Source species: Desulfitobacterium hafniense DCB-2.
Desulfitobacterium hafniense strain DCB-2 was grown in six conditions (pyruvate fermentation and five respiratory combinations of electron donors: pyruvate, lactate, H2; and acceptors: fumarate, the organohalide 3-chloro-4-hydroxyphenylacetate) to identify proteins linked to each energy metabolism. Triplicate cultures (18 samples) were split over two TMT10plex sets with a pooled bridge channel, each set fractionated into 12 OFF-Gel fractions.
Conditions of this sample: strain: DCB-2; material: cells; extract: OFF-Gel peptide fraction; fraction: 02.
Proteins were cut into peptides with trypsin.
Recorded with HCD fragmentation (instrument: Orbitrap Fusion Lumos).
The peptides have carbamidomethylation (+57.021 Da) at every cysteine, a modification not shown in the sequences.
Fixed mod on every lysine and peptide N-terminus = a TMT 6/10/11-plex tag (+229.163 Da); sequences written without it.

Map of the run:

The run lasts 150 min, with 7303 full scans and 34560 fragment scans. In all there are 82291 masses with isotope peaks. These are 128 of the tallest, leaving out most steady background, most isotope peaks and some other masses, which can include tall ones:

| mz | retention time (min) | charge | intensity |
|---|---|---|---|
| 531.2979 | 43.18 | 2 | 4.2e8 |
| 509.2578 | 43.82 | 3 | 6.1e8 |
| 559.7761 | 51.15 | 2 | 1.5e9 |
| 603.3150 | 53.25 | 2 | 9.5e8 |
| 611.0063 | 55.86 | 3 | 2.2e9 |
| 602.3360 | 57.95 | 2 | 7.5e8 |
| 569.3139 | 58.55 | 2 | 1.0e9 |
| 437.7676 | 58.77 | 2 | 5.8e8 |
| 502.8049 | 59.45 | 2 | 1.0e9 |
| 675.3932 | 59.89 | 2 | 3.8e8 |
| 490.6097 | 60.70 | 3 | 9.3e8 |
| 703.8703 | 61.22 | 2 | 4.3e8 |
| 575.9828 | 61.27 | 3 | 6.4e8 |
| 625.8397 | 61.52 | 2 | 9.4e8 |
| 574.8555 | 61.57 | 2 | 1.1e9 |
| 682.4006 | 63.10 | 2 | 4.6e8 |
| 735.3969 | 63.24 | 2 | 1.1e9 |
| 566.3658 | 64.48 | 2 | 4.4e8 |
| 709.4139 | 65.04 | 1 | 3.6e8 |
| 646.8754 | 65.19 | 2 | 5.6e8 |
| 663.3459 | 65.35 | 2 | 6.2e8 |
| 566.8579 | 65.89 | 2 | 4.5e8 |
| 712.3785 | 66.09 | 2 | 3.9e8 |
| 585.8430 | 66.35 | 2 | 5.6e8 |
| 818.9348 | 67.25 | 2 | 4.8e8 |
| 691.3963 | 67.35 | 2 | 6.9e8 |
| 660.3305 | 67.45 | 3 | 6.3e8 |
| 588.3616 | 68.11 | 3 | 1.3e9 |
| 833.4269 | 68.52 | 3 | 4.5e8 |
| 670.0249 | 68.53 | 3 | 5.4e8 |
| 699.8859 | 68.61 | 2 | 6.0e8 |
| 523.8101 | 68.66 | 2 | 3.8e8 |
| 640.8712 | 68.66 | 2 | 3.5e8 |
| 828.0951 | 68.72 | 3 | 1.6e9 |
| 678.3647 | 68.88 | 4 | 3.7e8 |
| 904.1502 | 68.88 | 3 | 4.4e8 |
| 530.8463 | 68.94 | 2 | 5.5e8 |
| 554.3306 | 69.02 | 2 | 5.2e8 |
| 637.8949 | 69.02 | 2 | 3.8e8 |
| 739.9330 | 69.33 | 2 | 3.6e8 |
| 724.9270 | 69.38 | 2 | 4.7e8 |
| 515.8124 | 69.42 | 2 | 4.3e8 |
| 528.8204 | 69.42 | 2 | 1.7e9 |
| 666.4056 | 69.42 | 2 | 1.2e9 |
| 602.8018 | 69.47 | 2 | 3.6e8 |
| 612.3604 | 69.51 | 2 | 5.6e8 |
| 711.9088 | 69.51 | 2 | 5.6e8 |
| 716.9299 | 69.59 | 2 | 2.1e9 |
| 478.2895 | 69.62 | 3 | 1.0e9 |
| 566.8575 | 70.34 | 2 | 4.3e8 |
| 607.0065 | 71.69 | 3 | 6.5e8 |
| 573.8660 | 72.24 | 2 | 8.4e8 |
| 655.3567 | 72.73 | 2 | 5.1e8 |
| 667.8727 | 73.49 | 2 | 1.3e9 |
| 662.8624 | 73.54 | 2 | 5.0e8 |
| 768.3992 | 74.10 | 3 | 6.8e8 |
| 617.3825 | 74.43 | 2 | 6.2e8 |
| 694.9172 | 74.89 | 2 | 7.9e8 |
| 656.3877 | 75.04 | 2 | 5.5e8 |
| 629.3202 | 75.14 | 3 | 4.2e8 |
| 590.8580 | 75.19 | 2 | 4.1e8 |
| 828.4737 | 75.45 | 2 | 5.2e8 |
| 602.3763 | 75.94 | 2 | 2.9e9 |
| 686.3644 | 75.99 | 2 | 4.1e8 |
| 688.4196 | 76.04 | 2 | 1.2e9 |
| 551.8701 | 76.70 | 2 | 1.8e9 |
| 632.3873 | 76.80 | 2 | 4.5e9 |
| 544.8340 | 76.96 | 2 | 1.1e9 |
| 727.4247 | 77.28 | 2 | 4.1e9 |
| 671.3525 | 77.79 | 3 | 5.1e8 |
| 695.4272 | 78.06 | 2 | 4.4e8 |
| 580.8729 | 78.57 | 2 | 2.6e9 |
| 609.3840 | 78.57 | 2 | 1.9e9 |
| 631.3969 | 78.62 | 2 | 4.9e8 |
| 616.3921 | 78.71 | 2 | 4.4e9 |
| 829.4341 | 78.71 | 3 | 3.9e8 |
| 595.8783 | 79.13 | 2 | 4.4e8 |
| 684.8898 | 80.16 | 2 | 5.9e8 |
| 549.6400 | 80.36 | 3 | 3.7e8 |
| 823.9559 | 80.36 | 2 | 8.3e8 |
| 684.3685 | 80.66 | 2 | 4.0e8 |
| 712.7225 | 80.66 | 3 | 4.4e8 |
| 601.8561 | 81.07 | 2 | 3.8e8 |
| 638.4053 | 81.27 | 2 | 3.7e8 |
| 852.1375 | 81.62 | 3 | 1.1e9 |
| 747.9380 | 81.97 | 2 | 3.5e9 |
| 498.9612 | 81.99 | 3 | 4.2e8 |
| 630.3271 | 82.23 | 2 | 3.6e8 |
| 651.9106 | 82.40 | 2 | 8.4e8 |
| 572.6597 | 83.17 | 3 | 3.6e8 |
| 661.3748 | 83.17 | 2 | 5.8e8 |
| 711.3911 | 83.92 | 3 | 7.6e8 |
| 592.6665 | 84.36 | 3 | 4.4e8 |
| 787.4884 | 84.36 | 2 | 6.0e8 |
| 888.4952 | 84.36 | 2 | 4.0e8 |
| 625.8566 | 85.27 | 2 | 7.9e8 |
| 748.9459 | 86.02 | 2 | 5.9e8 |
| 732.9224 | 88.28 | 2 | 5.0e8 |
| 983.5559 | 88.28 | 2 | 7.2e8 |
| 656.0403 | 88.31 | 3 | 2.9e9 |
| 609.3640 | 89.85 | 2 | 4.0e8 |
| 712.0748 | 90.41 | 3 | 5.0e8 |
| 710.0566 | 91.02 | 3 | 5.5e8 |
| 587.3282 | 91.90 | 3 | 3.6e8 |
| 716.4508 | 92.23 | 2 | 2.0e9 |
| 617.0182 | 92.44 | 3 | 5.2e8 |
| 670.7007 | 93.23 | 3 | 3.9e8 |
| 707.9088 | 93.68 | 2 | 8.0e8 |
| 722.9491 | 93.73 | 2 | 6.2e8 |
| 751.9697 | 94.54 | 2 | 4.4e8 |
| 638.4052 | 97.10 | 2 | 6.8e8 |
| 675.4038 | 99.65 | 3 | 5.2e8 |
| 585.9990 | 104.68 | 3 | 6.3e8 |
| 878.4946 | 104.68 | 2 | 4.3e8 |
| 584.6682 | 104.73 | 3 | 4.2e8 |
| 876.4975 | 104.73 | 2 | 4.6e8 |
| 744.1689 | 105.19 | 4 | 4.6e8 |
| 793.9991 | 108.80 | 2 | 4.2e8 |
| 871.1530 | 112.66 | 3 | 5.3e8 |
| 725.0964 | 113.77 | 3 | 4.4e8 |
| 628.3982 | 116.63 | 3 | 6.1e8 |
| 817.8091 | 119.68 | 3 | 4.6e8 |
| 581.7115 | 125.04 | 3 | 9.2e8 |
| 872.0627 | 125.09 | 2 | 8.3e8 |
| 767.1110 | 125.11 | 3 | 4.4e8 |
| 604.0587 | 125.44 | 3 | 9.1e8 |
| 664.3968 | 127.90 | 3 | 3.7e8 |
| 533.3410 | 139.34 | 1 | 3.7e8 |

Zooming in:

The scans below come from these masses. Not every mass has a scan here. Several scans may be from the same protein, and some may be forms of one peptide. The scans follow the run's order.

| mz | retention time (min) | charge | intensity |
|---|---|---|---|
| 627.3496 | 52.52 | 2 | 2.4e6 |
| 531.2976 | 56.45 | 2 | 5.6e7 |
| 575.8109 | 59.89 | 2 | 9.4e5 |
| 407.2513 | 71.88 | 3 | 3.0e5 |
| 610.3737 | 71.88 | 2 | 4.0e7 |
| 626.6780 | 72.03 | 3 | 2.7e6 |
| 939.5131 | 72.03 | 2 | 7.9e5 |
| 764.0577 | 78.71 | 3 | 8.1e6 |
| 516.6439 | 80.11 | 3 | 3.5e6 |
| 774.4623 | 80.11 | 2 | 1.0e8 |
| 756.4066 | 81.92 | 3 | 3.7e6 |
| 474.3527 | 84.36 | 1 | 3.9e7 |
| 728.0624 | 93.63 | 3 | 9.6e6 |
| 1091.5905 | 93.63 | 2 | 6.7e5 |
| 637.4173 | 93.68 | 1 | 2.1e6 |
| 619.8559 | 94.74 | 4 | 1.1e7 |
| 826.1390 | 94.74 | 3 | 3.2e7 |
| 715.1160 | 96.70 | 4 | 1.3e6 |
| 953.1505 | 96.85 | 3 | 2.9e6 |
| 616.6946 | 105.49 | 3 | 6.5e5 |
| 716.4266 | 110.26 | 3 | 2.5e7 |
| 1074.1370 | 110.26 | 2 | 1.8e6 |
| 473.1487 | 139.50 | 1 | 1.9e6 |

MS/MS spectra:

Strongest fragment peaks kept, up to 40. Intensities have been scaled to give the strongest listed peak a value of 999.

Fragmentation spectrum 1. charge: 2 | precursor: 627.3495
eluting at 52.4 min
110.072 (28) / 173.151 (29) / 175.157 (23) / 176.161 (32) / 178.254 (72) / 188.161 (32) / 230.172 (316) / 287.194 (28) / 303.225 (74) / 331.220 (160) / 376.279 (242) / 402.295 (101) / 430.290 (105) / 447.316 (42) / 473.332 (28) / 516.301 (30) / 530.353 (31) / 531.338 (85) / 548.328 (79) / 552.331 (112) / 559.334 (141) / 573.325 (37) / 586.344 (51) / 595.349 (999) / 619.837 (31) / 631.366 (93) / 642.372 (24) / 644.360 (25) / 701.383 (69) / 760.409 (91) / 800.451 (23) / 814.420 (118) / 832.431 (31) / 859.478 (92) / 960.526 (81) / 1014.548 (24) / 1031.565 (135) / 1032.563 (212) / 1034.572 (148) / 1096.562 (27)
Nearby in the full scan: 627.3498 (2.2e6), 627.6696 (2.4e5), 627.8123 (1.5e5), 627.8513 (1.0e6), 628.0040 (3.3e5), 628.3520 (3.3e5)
Plausible peptides:
* TVEM[+15.9949]GDK [0.98]
Peak assignments:
230.172 → cleaved tag
303.225 → a1+
331.220 → b1+
376.279 → y1+
402.295 → a2+
430.290 → b2+
531.338 → a3+
548.328 → y3+
559.334 → b3+
595.349 → precursor-CH4SO++
631.366 → y4-CH4SO+
642.372 → b4-CH4SO+
760.409 → y5-CH4SO+
814.420 → b6-CH4SO+
859.478 → y6-CH4SO+

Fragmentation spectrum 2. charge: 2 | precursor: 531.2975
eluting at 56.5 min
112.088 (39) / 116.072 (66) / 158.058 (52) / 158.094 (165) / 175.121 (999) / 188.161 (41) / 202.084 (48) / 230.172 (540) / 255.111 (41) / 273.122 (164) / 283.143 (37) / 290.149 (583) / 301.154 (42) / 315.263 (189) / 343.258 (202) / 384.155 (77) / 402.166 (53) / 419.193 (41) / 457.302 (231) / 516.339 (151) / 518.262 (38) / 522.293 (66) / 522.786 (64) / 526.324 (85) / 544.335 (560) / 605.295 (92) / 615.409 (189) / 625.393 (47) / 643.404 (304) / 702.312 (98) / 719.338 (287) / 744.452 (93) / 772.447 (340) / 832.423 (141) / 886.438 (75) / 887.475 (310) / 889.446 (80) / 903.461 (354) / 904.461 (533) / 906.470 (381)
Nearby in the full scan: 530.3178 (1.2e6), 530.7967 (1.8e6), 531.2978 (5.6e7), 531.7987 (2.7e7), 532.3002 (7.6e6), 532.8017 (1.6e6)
Plausible peptides:
* INSVEDR [0.99]
Peak assignments:
112.088 → imm R-NH3
158.094 → y1-NH3+
175.121 → y1+
202.084 → internal NS
230.172 → cleaved tag
273.122 → y2-NH3+
283.143 → internal NSV-H2O
290.149 → y2+
301.154 → internal NSV
315.263 → a1+
343.258 → b1+
402.166 → y3-NH3+
419.193 → y3+
457.302 → b2+
516.339 → a3+
518.262 → y4+
522.293 → precursor-H2O++
522.786 → precursor-NH3++
526.324 → b3-H2O+
544.335 → b3+
605.295 → y5+
615.409 → a4+
625.393 → b4-H2O+
643.404 → b4+
702.312 → y6-NH3+
719.338 → y6+
744.452 → a5+
772.447 → b5+
887.475 → b6+

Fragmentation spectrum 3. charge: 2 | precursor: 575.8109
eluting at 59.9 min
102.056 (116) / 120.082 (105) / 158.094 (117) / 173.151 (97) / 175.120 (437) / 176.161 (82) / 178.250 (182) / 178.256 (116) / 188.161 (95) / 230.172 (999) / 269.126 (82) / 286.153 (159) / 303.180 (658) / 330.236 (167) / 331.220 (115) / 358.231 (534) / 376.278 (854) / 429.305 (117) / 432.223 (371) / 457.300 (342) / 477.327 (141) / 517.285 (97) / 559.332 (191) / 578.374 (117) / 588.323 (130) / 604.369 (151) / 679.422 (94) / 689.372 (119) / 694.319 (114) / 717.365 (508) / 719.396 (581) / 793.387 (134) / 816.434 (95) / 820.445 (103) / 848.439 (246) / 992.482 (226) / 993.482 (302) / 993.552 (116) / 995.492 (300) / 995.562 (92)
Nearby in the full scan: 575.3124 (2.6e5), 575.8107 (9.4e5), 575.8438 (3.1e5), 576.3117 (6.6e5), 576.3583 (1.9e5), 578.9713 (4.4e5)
Plausible peptides:
* QVFDEQR [0.99]
Peak assignments:
102.056 → imm E
120.082 → imm F
158.094 → y1-NH3+
175.120 → y1+
230.172 → cleaved tag
286.153 → y2-NH3+
303.180 → y2+
330.236 → a1+
358.231 → b1+
429.305 → a2+
432.223 → y3+
457.300 → b2+
604.369 → b3+
694.319 → y5+
719.396 → b4+
793.387 → y6+
820.445 → a5+
848.439 → b5+

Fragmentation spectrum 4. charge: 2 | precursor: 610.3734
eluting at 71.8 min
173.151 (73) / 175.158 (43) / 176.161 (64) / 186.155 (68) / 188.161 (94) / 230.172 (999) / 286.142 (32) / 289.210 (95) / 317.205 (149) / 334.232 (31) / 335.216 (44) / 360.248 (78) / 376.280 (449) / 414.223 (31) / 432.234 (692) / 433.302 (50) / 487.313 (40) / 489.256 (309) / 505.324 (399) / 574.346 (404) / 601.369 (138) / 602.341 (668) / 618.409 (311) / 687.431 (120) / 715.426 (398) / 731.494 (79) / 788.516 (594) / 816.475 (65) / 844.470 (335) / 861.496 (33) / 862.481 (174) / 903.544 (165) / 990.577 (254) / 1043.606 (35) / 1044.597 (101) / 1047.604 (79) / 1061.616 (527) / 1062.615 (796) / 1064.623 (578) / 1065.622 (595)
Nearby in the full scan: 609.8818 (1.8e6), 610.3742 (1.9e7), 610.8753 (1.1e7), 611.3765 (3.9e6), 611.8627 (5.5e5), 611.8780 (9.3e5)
Plausible peptides:
* SDGLIEK [0.99]
Peak assignments:
230.172 → cleaved tag
286.142 → internal DGL
289.210 → a1+
317.205 → b1+
376.280 → y1+
414.223 → b2-H2O+
432.234 → b2+
487.313 → y2-H2O+
489.256 → b3+
505.324 → y2+
574.346 → a4+
601.369 → precursor-H2O++
602.341 → b4+
618.409 → y3+
687.431 → a5+
715.426 → b5+
731.494 → y4+
788.516 → y5+
816.475 → a6+
844.470 → b6+
903.544 → y6+

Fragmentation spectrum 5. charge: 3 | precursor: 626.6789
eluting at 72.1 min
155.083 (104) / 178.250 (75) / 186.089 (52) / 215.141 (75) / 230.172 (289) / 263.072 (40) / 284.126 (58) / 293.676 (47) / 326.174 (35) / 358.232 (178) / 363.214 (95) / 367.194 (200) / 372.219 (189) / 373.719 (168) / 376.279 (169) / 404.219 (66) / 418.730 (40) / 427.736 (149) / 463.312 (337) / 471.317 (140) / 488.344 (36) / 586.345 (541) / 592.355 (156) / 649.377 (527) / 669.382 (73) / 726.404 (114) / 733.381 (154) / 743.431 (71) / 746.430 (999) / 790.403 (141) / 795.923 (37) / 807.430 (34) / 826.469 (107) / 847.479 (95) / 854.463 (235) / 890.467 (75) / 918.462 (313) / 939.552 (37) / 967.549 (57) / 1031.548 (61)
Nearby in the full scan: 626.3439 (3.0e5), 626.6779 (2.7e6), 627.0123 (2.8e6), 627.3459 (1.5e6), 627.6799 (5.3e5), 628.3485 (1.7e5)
Plausible peptides:
* QLDM[+15.9949]GQLTPGESK [0.99]
Peak assignments:
155.083 → internal PG
186.089 → internal GQ
215.141 → internal LT
230.172 → cleaved tag
263.072 → internal DM[+15.9949]
284.126 → internal PGE
358.232 → b1+
373.719 → y5++
376.279 → y1+
463.312 → y2+
471.317 → b2+
586.345 → b3+
592.355 → y3+
649.377 → y4+
669.382 → b4-CH4SO+
726.404 → b5-CH4SO+
733.381 → b4+
746.430 → y5+
790.403 → b5+
847.479 → y6+
854.463 → b6-CH4SO+
890.467 → a6+
918.462 → b6+
967.549 → b7-CH4SO+
1031.548 → b7+

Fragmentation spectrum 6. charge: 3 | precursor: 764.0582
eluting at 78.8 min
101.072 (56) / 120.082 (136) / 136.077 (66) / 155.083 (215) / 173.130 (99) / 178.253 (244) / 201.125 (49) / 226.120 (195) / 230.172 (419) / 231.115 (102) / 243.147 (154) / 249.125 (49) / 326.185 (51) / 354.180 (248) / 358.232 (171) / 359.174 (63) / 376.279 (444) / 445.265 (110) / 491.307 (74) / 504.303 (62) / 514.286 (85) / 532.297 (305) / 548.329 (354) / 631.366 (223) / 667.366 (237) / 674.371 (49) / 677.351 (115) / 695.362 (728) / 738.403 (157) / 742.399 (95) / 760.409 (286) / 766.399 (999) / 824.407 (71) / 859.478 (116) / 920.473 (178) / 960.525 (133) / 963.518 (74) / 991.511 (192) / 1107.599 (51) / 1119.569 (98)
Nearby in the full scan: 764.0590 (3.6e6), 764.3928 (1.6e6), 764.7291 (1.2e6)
Plausible peptides:
* QSSYAPGAQFTVEM[+15.9949]GDK [0.98]
Peak assignments:
101.072 → imm Q
120.082 → imm F
136.077 → imm Y
155.083 → internal PG
173.130 → internal TV-CO
201.125 → internal TV
226.120 → internal APG
230.172 → cleaved tag
231.115 → internal FT-H2O
249.125 → internal FT
354.180 → internal PGAQ
358.232 → b1+
376.279 → y1+
445.265 → b2+
491.307 → y2+
504.303 → a3+
514.286 → b3-H2O+
532.297 → b3+
548.329 → y3+
631.366 → y4-CH4SO+
667.366 → a4+
677.351 → b4-H2O+
695.362 → b4+
738.403 → a5+
760.409 → y5-CH4SO+
766.399 → b5+
824.407 → y5+
859.478 → y6-CH4SO+
920.473 → b7+
960.525 → y7-CH4SO+
963.518 → a8+
991.511 → b8+
1107.599 → y8-CH4SO+
1119.569 → b9+

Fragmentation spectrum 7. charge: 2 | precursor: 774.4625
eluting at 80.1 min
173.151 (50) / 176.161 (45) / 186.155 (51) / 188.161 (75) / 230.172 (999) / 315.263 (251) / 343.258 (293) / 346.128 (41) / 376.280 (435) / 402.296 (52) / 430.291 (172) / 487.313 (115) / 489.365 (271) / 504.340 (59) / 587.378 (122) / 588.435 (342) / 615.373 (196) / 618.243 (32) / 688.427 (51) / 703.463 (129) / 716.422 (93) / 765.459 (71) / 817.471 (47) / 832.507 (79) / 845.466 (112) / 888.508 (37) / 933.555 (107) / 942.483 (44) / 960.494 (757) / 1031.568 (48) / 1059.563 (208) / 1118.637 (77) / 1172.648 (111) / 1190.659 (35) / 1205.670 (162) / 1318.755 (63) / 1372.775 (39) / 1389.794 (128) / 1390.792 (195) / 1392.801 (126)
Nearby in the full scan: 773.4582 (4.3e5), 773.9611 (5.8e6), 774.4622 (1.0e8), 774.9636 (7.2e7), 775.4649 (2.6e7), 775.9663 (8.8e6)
Plausible peptides:
* LSGQTEDVLK [0.99]
Peak assignments:
230.172 → cleaved tag
315.263 → a1+
343.258 → b1+
346.128 → internal TED
376.280 → y1+
402.296 → a2+
430.291 → b2+
487.313 → b3+
489.365 → y2+
587.378 → a4+
588.435 → y3+
615.373 → b4+
688.427 → a5+
703.463 → y4+
716.422 → b5+
765.459 → precursor-H2O++
817.471 → a6+
832.507 → y5+
845.466 → b6+
933.555 → y6+
942.483 → b7-H2O+
960.494 → b7+
1031.568 → a8+
1059.563 → b8+
1118.637 → y8+
1172.648 → b9+
1205.670 → y9+

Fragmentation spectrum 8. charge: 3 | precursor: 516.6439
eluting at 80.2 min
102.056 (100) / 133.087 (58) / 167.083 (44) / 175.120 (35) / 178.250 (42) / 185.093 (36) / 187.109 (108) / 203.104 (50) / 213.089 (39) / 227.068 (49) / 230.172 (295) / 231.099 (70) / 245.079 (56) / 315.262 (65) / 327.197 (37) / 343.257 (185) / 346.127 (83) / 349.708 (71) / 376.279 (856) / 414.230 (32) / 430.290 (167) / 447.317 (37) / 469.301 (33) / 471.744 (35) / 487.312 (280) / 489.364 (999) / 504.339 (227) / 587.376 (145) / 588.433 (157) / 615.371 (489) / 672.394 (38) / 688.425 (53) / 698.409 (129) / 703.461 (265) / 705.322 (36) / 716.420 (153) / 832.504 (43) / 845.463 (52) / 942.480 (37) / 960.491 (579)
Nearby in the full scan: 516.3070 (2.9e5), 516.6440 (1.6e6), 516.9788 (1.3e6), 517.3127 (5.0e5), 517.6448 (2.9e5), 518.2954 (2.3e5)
Same neutral mass as scan 7, in a different charge state and at about the same time. Shared peaks include that scan's b5+, b6+, b7+, y1+, y2+, y3+, y4+ and y5+.
Plausible peptides:
* LSGQTEDVLK [0.99]
Peak assignments:
102.056 → imm E
203.104 → internal TE-CO
213.089 → internal TE-H2O
227.068 → internal ED-H2O
230.172 → cleaved tag
231.099 → internal TE
245.079 → internal ED
315.262 → a1+
343.257 → b1+
346.127 → internal TED
376.279 → y1+
430.290 → b2+
469.301 → b3-H2O+
487.312 → b3+
489.364 → y2+
587.376 → a4+
588.433 → y3+
615.371 → b4+
688.425 → a5+
698.409 → b5-H2O+
703.461 → y4+
716.420 → b5+
832.504 → y5+
845.463 → b6+
942.480 → b7-H2O+
960.491 → b7+

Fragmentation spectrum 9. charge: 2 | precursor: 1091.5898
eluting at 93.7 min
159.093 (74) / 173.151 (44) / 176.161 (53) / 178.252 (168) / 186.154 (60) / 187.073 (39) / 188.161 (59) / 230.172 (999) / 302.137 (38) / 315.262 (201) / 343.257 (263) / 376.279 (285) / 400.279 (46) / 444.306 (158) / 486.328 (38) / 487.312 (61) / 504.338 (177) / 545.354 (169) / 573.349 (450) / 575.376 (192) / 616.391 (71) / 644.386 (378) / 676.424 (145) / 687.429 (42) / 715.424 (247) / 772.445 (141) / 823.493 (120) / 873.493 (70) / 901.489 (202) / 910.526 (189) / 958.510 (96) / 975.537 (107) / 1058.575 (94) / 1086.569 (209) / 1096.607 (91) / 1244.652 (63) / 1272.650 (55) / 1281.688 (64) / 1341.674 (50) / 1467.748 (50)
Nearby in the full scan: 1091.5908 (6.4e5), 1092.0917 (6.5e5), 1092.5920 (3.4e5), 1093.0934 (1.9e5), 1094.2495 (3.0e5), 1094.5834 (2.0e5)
Plausible peptides:
* LTEAAGEGQWSFTAQK [0.99]
Peak assignments:
159.093 → imm W
187.073 → internal GE
230.172 → cleaved tag
302.137 → internal TEA
315.262 → a1+
343.257 → b1+
376.279 → y1+
444.306 → b2+
486.328 → y2-H2O+
487.312 → y2-NH3+
504.338 → y2+
545.354 → a3+
573.349 → b3+
575.376 → y3+
616.391 → a4+
644.386 → b4+
676.424 → y4+
687.429 → a5+
715.424 → b5+
772.445 → b6+
823.493 → y5+
873.493 → a7+
901.489 → b7+
910.526 → y6+
958.510 → b8+
1058.575 → a9+
1086.569 → b9+
1096.607 → y7+
1244.652 → a10+
1272.650 → b10+
1281.688 → y9+
1341.674 → b11-H2O+
1467.748 → y11+

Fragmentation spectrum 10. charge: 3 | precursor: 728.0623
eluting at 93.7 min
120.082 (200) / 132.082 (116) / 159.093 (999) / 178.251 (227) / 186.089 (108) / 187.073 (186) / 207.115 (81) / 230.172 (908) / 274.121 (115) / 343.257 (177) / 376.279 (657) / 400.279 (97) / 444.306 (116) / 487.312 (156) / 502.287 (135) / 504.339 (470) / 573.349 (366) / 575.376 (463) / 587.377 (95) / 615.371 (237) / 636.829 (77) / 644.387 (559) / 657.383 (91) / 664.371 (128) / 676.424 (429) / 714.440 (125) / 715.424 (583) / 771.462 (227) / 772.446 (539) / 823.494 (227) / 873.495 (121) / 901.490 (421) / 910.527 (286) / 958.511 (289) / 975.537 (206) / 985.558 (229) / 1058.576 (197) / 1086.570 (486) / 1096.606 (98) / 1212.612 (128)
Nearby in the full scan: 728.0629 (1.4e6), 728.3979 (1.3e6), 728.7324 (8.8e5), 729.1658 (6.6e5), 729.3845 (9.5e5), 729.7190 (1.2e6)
Same neutral mass as scan 9, in a different charge state and at about the same time. Shared peaks include scan 9's b9+, y1+, y2+, y3+, y4+, y5+, y6+ and y7+.
Plausible peptides:
* LTEAAGEGQWSFTAQK [0.99]
Peak assignments:
120.082 → imm F
159.093 → imm W
186.089 → internal GQ
187.073 → internal GE
230.172 → cleaved tag
274.121 → internal WS
343.257 → b1+
376.279 → y1+
444.306 → b2+
487.312 → y2-NH3+
504.339 → y2+
573.349 → b3+
575.376 → y3+
644.387 → b4+
676.424 → y4+
715.424 → b5+
772.446 → b6+
823.494 → y5+
873.495 → a7+
901.490 → b7+
910.527 → y6+
958.511 → b8+
1058.576 → a9+
1086.570 → b9+
1096.606 → y7+

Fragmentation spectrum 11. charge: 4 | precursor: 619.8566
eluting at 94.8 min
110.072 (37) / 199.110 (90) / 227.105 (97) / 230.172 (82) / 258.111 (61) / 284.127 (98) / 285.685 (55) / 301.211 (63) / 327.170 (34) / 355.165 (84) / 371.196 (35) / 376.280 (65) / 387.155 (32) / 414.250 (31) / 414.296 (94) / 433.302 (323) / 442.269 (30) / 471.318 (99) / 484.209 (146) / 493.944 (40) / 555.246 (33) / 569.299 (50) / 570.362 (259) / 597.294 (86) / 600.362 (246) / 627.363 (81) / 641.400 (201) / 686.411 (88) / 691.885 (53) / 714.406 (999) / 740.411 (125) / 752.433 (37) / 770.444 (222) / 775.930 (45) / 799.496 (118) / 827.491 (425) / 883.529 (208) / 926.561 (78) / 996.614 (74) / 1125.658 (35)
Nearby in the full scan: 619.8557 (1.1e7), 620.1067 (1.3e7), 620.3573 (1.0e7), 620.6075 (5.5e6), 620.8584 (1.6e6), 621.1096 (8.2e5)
Plausible peptides:
* ALGENLVAPEGAEIIEAHGK [0.99]
Peak assignments:
110.072 → imm H
199.110 → internal PE-CO
227.105 → internal PE
230.172 → cleaved tag
258.111 → internal EGA
284.127 → internal PEG
285.685 → y3++
301.211 → b1+
355.165 → internal APEG
371.196 → internal GAEI
376.280 → y1+
387.155 → internal EGAE
414.296 → b2+
433.302 → y2+
442.269 → y6++
471.318 → b3+
484.209 → internal PEGAE
493.944 → y12+++
570.362 → y3+
597.294 → internal PEGAEI
600.362 → b4+
627.363 → y10++
641.400 → y4+
686.411 → a5+
691.885 → y11++
714.406 → b5+
740.411 → y12++
752.433 → y5-H2O+
770.444 → y5+
775.930 → y13++
799.496 → a6+
827.491 → b6+
883.529 → y6+
926.561 → b7+
996.614 → y7+
1125.658 → y8+

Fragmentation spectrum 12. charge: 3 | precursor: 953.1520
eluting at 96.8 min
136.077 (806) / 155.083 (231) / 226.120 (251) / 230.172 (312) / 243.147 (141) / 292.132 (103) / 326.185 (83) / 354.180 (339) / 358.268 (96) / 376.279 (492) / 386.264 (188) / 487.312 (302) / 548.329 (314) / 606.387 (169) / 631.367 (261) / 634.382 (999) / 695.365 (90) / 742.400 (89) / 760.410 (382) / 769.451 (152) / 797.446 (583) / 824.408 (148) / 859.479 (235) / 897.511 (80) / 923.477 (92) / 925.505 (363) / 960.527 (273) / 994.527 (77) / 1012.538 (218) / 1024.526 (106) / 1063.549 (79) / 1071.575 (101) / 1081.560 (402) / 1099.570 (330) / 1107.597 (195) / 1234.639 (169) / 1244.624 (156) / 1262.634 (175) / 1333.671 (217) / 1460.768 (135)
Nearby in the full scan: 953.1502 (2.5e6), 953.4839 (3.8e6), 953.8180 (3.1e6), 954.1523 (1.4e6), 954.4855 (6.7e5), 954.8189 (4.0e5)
Compared with scan 6, this peptide measures about 567.28 Da heavier. Shared peaks include scan 6's y1+, y3+ and y5+. Shifted by that mass: that scan's b1+ to 925.505 (b6+ here), b2+ to 1012.538 (b7+ here), b3+ to 1099.570 (b8+ here), b4+ to 1262.634 (b9+ here), b5+ to 1333.671 (b10+ here).
Plausible peptides:
* GVTFYQSSYAPGAQFTVEM[+15.9949]GDK [0.99]
Peak assignments:
136.077 → imm Y
155.083 → internal PG
226.120 → internal APG
230.172 → cleaved tag
292.132 → internal YQ
354.180 → internal PGAQ
358.268 → a2+
376.279 → y1+
386.264 → b2+
487.312 → b3+
548.329 → y3+
606.387 → a4+
631.367 → y4-CH4SO+
634.382 → b4+
695.365 → y4+
760.410 → y5-CH4SO+
769.451 → a5+
797.446 → b5+
824.408 → y5+
859.479 → y6-CH4SO+
897.511 → a6+
923.477 → y6+
925.505 → b6+
960.527 → y7-CH4SO+
994.527 → b7-H2O+
1012.538 → b7+
1024.526 → y7+
1071.575 → a8+
1081.560 → b8-H2O+
1099.570 → b8+
1107.597 → y8-CH4SO+
1234.639 → a9+
1244.624 → b9-H2O+
1262.634 → b9+
1333.671 → b10+
1460.768 → y12-CH4SO+

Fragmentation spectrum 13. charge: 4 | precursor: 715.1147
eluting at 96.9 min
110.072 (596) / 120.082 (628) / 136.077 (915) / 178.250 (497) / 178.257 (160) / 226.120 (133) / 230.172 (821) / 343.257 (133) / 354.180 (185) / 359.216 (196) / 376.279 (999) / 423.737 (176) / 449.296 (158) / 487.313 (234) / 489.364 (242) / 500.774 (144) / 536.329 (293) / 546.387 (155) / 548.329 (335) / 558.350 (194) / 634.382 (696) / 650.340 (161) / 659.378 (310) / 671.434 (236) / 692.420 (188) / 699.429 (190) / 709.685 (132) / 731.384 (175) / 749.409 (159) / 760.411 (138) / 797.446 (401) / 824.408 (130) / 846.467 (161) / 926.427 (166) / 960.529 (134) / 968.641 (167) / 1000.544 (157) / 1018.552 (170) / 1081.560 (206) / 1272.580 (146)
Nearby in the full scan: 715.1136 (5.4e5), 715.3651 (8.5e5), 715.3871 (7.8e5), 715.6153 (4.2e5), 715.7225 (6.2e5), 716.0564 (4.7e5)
The same neutral mass as scan 12, in a different charge state and at about the same time. The peaks in common include that scan's b3+, b4+, b5+, y1+, y3+ and y5+.
Plausible peptides:
* GVTFYQSSYAPGAQFTVEM[+15.9949]GDK [0.90]
Peak assignments:
120.082 → imm F
136.077 → imm Y
226.120 → internal APG
230.172 → cleaved tag
354.180 → internal PGAQ
376.279 → y1+
487.313 → b3+
548.329 → y3+
634.382 → b4+
760.411 → y5-CH4SO+
797.446 → b5+
824.408 → y5+
960.529 → y7-CH4SO+
1081.560 → b8-H2O+

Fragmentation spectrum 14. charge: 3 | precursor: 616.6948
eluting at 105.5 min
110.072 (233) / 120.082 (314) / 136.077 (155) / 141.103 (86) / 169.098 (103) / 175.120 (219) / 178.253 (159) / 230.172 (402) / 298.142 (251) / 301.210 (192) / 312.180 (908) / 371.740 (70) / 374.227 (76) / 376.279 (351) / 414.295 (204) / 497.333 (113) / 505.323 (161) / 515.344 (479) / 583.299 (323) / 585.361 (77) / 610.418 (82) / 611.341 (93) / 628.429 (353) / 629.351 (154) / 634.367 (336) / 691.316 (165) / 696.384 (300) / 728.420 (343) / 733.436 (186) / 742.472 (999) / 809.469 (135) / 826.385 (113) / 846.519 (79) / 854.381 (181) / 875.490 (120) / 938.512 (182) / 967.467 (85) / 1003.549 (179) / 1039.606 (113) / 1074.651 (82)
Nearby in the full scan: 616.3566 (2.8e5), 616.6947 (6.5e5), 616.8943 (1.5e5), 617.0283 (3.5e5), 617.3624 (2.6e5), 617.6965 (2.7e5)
Plausible peptides:
* AITINPAEILGVDHR [0.99]
Peak assignments:
110.072 → imm H
141.103 → internal PA-CO
169.098 → internal PA
175.120 → y1+
230.172 → cleaved tag
298.142 → internal PAE
301.210 → b1+
312.180 → y2+
414.295 → b2+
497.333 → b3-H2O+
515.344 → b3+
583.299 → y5+
610.418 → b4-H2O+
628.429 → b4+
696.384 → y6+
742.472 → b5+
809.469 → y7+
938.512 → y8+
1039.606 → b8+

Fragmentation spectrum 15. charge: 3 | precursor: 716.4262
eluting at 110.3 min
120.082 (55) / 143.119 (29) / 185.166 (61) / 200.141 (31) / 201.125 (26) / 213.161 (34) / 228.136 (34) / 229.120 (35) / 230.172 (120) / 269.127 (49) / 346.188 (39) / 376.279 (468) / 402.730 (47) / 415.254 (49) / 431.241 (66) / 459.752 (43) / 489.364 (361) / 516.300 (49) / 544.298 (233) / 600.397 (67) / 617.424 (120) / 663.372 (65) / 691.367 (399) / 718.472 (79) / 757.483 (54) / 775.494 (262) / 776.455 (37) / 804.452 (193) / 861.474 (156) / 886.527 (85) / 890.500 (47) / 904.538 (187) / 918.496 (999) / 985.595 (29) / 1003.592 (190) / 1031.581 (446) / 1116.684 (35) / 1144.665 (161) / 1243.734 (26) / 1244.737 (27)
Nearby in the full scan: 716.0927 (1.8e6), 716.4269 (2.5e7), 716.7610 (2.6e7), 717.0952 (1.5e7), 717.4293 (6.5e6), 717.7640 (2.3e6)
Plausible peptides:
* GQEFIGGILVEGTQIK [0.99]
Peak assignments:
120.082 → imm F
185.166 → internal LV-CO
201.125 → internal VE-CO
213.161 → internal LV
228.136 → internal IGG
229.120 → internal VE
230.172 → cleaved tag
376.279 → y1+
415.254 → b2+
489.364 → y2+
516.300 → a3+
544.298 → b3+
600.397 → y3-NH3+
617.424 → y3+
663.372 → a4+
691.367 → b4+
718.472 → y4+
757.483 → y5-H2O+
775.494 → y5+
776.455 → a5+
804.452 → b5+
861.474 → b6+
886.527 → y6-H2O+
890.500 → a7+
904.538 → y6+
918.496 → b7+
985.595 → y7-H2O+
1003.592 → a8+
1031.581 → b8+
1116.684 → y8+
1144.665 → b9+
1243.734 → b10+
1244.737 → b10+ M+1

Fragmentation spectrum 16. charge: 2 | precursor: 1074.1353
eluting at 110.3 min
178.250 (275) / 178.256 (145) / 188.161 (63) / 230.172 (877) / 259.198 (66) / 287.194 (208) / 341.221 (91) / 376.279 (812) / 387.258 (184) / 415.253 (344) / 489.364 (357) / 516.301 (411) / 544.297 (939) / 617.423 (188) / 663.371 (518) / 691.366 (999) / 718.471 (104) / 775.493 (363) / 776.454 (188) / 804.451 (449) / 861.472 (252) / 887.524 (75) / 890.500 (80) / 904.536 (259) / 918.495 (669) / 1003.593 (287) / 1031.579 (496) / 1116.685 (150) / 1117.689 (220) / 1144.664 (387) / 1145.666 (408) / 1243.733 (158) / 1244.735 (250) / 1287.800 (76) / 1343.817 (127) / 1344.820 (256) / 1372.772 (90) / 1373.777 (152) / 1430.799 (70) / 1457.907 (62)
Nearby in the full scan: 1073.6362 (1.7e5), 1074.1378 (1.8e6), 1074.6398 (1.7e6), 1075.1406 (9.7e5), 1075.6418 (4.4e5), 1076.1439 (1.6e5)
Same neutral mass as scan 15, at another charge and at about the same time. Recurring here: scan 15's b10+, y1+, y2+, y3+, y4+, y5+, y6+ and y8+.
Plausible peptides:
* GQEFIGGILVEGTQIK [0.99]
Peak assignments:
230.172 → cleaved tag
259.198 → a1+
287.194 → b1+
341.221 → internal IGGI
376.279 → y1+
387.258 → a2+
415.253 → b2+
489.364 → y2+
516.301 → a3+
544.297 → b3+
617.423 → y3+
663.371 → a4+
691.366 → b4+
718.471 → y4+
775.493 → y5+
776.454 → a5+
804.451 → b5+
861.472 → b6+
890.500 → a7+
904.536 → y6+
918.495 → b7+
1031.579 → b8+
1116.685 → y8+
1144.664 → b9+
1145.666 → b9+ M+1
1243.733 → b10+
1343.817 → y11+
1372.772 → b11+

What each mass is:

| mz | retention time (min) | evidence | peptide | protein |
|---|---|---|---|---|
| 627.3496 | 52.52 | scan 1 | TVEM[+15.9949]GDK | ResB family protein (B8G2M6) |
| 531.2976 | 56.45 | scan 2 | INSVEDR | ResB family protein (B8G2M6) |
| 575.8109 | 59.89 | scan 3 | QVFDEQR | ResB family protein (B8G2M6) |
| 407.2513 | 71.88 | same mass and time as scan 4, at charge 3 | SDGLIEK | ResB family protein (B8G2M6) |
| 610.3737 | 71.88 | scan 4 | SDGLIEK | ResB family protein (B8G2M6) |
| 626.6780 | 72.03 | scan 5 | QLDM[+15.9949]GQLTPGESK | ResB family protein (B8G2M6) |
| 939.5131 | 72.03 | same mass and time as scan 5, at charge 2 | QLDM[+15.9949]GQLTPGESK | ResB family protein (B8G2M6) |
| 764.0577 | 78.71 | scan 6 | QSSYAPGAQFTVEM[+15.9949]GDK | ResB family protein (B8G2M6) |
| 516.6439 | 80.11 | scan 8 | LSGQTEDVLK | ResB family protein (B8G2M6) |
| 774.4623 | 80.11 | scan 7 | LSGQTEDVLK | ResB family protein (B8G2M6) |
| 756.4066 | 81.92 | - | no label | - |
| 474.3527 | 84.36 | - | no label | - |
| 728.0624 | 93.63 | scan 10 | LTEAAGEGQWSFTAQK | ResB family protein (B8G2M6) |
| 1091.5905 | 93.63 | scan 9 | LTEAAGEGQWSFTAQK | ResB family protein (B8G2M6) |
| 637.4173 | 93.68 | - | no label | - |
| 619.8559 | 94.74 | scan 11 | ALGENLVAPEGAEIIEAHGK | Amidohydrolase (B8G2C7) |
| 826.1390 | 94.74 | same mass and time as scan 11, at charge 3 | ALGENLVAPEGAEIIEAHGK | Amidohydrolase (B8G2C7) |
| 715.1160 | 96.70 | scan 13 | GVTFYQSSYAPGAQFTVEM[+15.9949]GDK | ResB family protein (B8G2M6) |
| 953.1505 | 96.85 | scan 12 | GVTFYQSSYAPGAQFTVEM[+15.9949]GDK | ResB family protein (B8G2M6) |
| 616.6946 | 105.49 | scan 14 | AITINPAEILGVDHR | Amidohydrolase (B8G2C7) |
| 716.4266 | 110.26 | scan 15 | GQEFIGGILVEGTQIK | Amidohydrolase (B8G2C7) |
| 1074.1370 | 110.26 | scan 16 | GQEFIGGILVEGTQIK | Amidohydrolase (B8G2C7) |
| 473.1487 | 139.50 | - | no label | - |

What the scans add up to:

- Scans 1, 2, 3, 4, 5, 6, 7, 8, 9, 10, 12 and 13: 9 peptides of ResB family protein (Dhaf_3358, B8G2M6). These scans cover residues 5-11, 116-125, 139-154, 216-222, 260-281 and 320-339 of its 434 residues.
- Scans 11, 14, 15 and 16: 3 peptides of Amidohydrolase (Dhaf_1389, B8G2C7). These scans cover residues 19-54 and 337-351 of its 389 residues.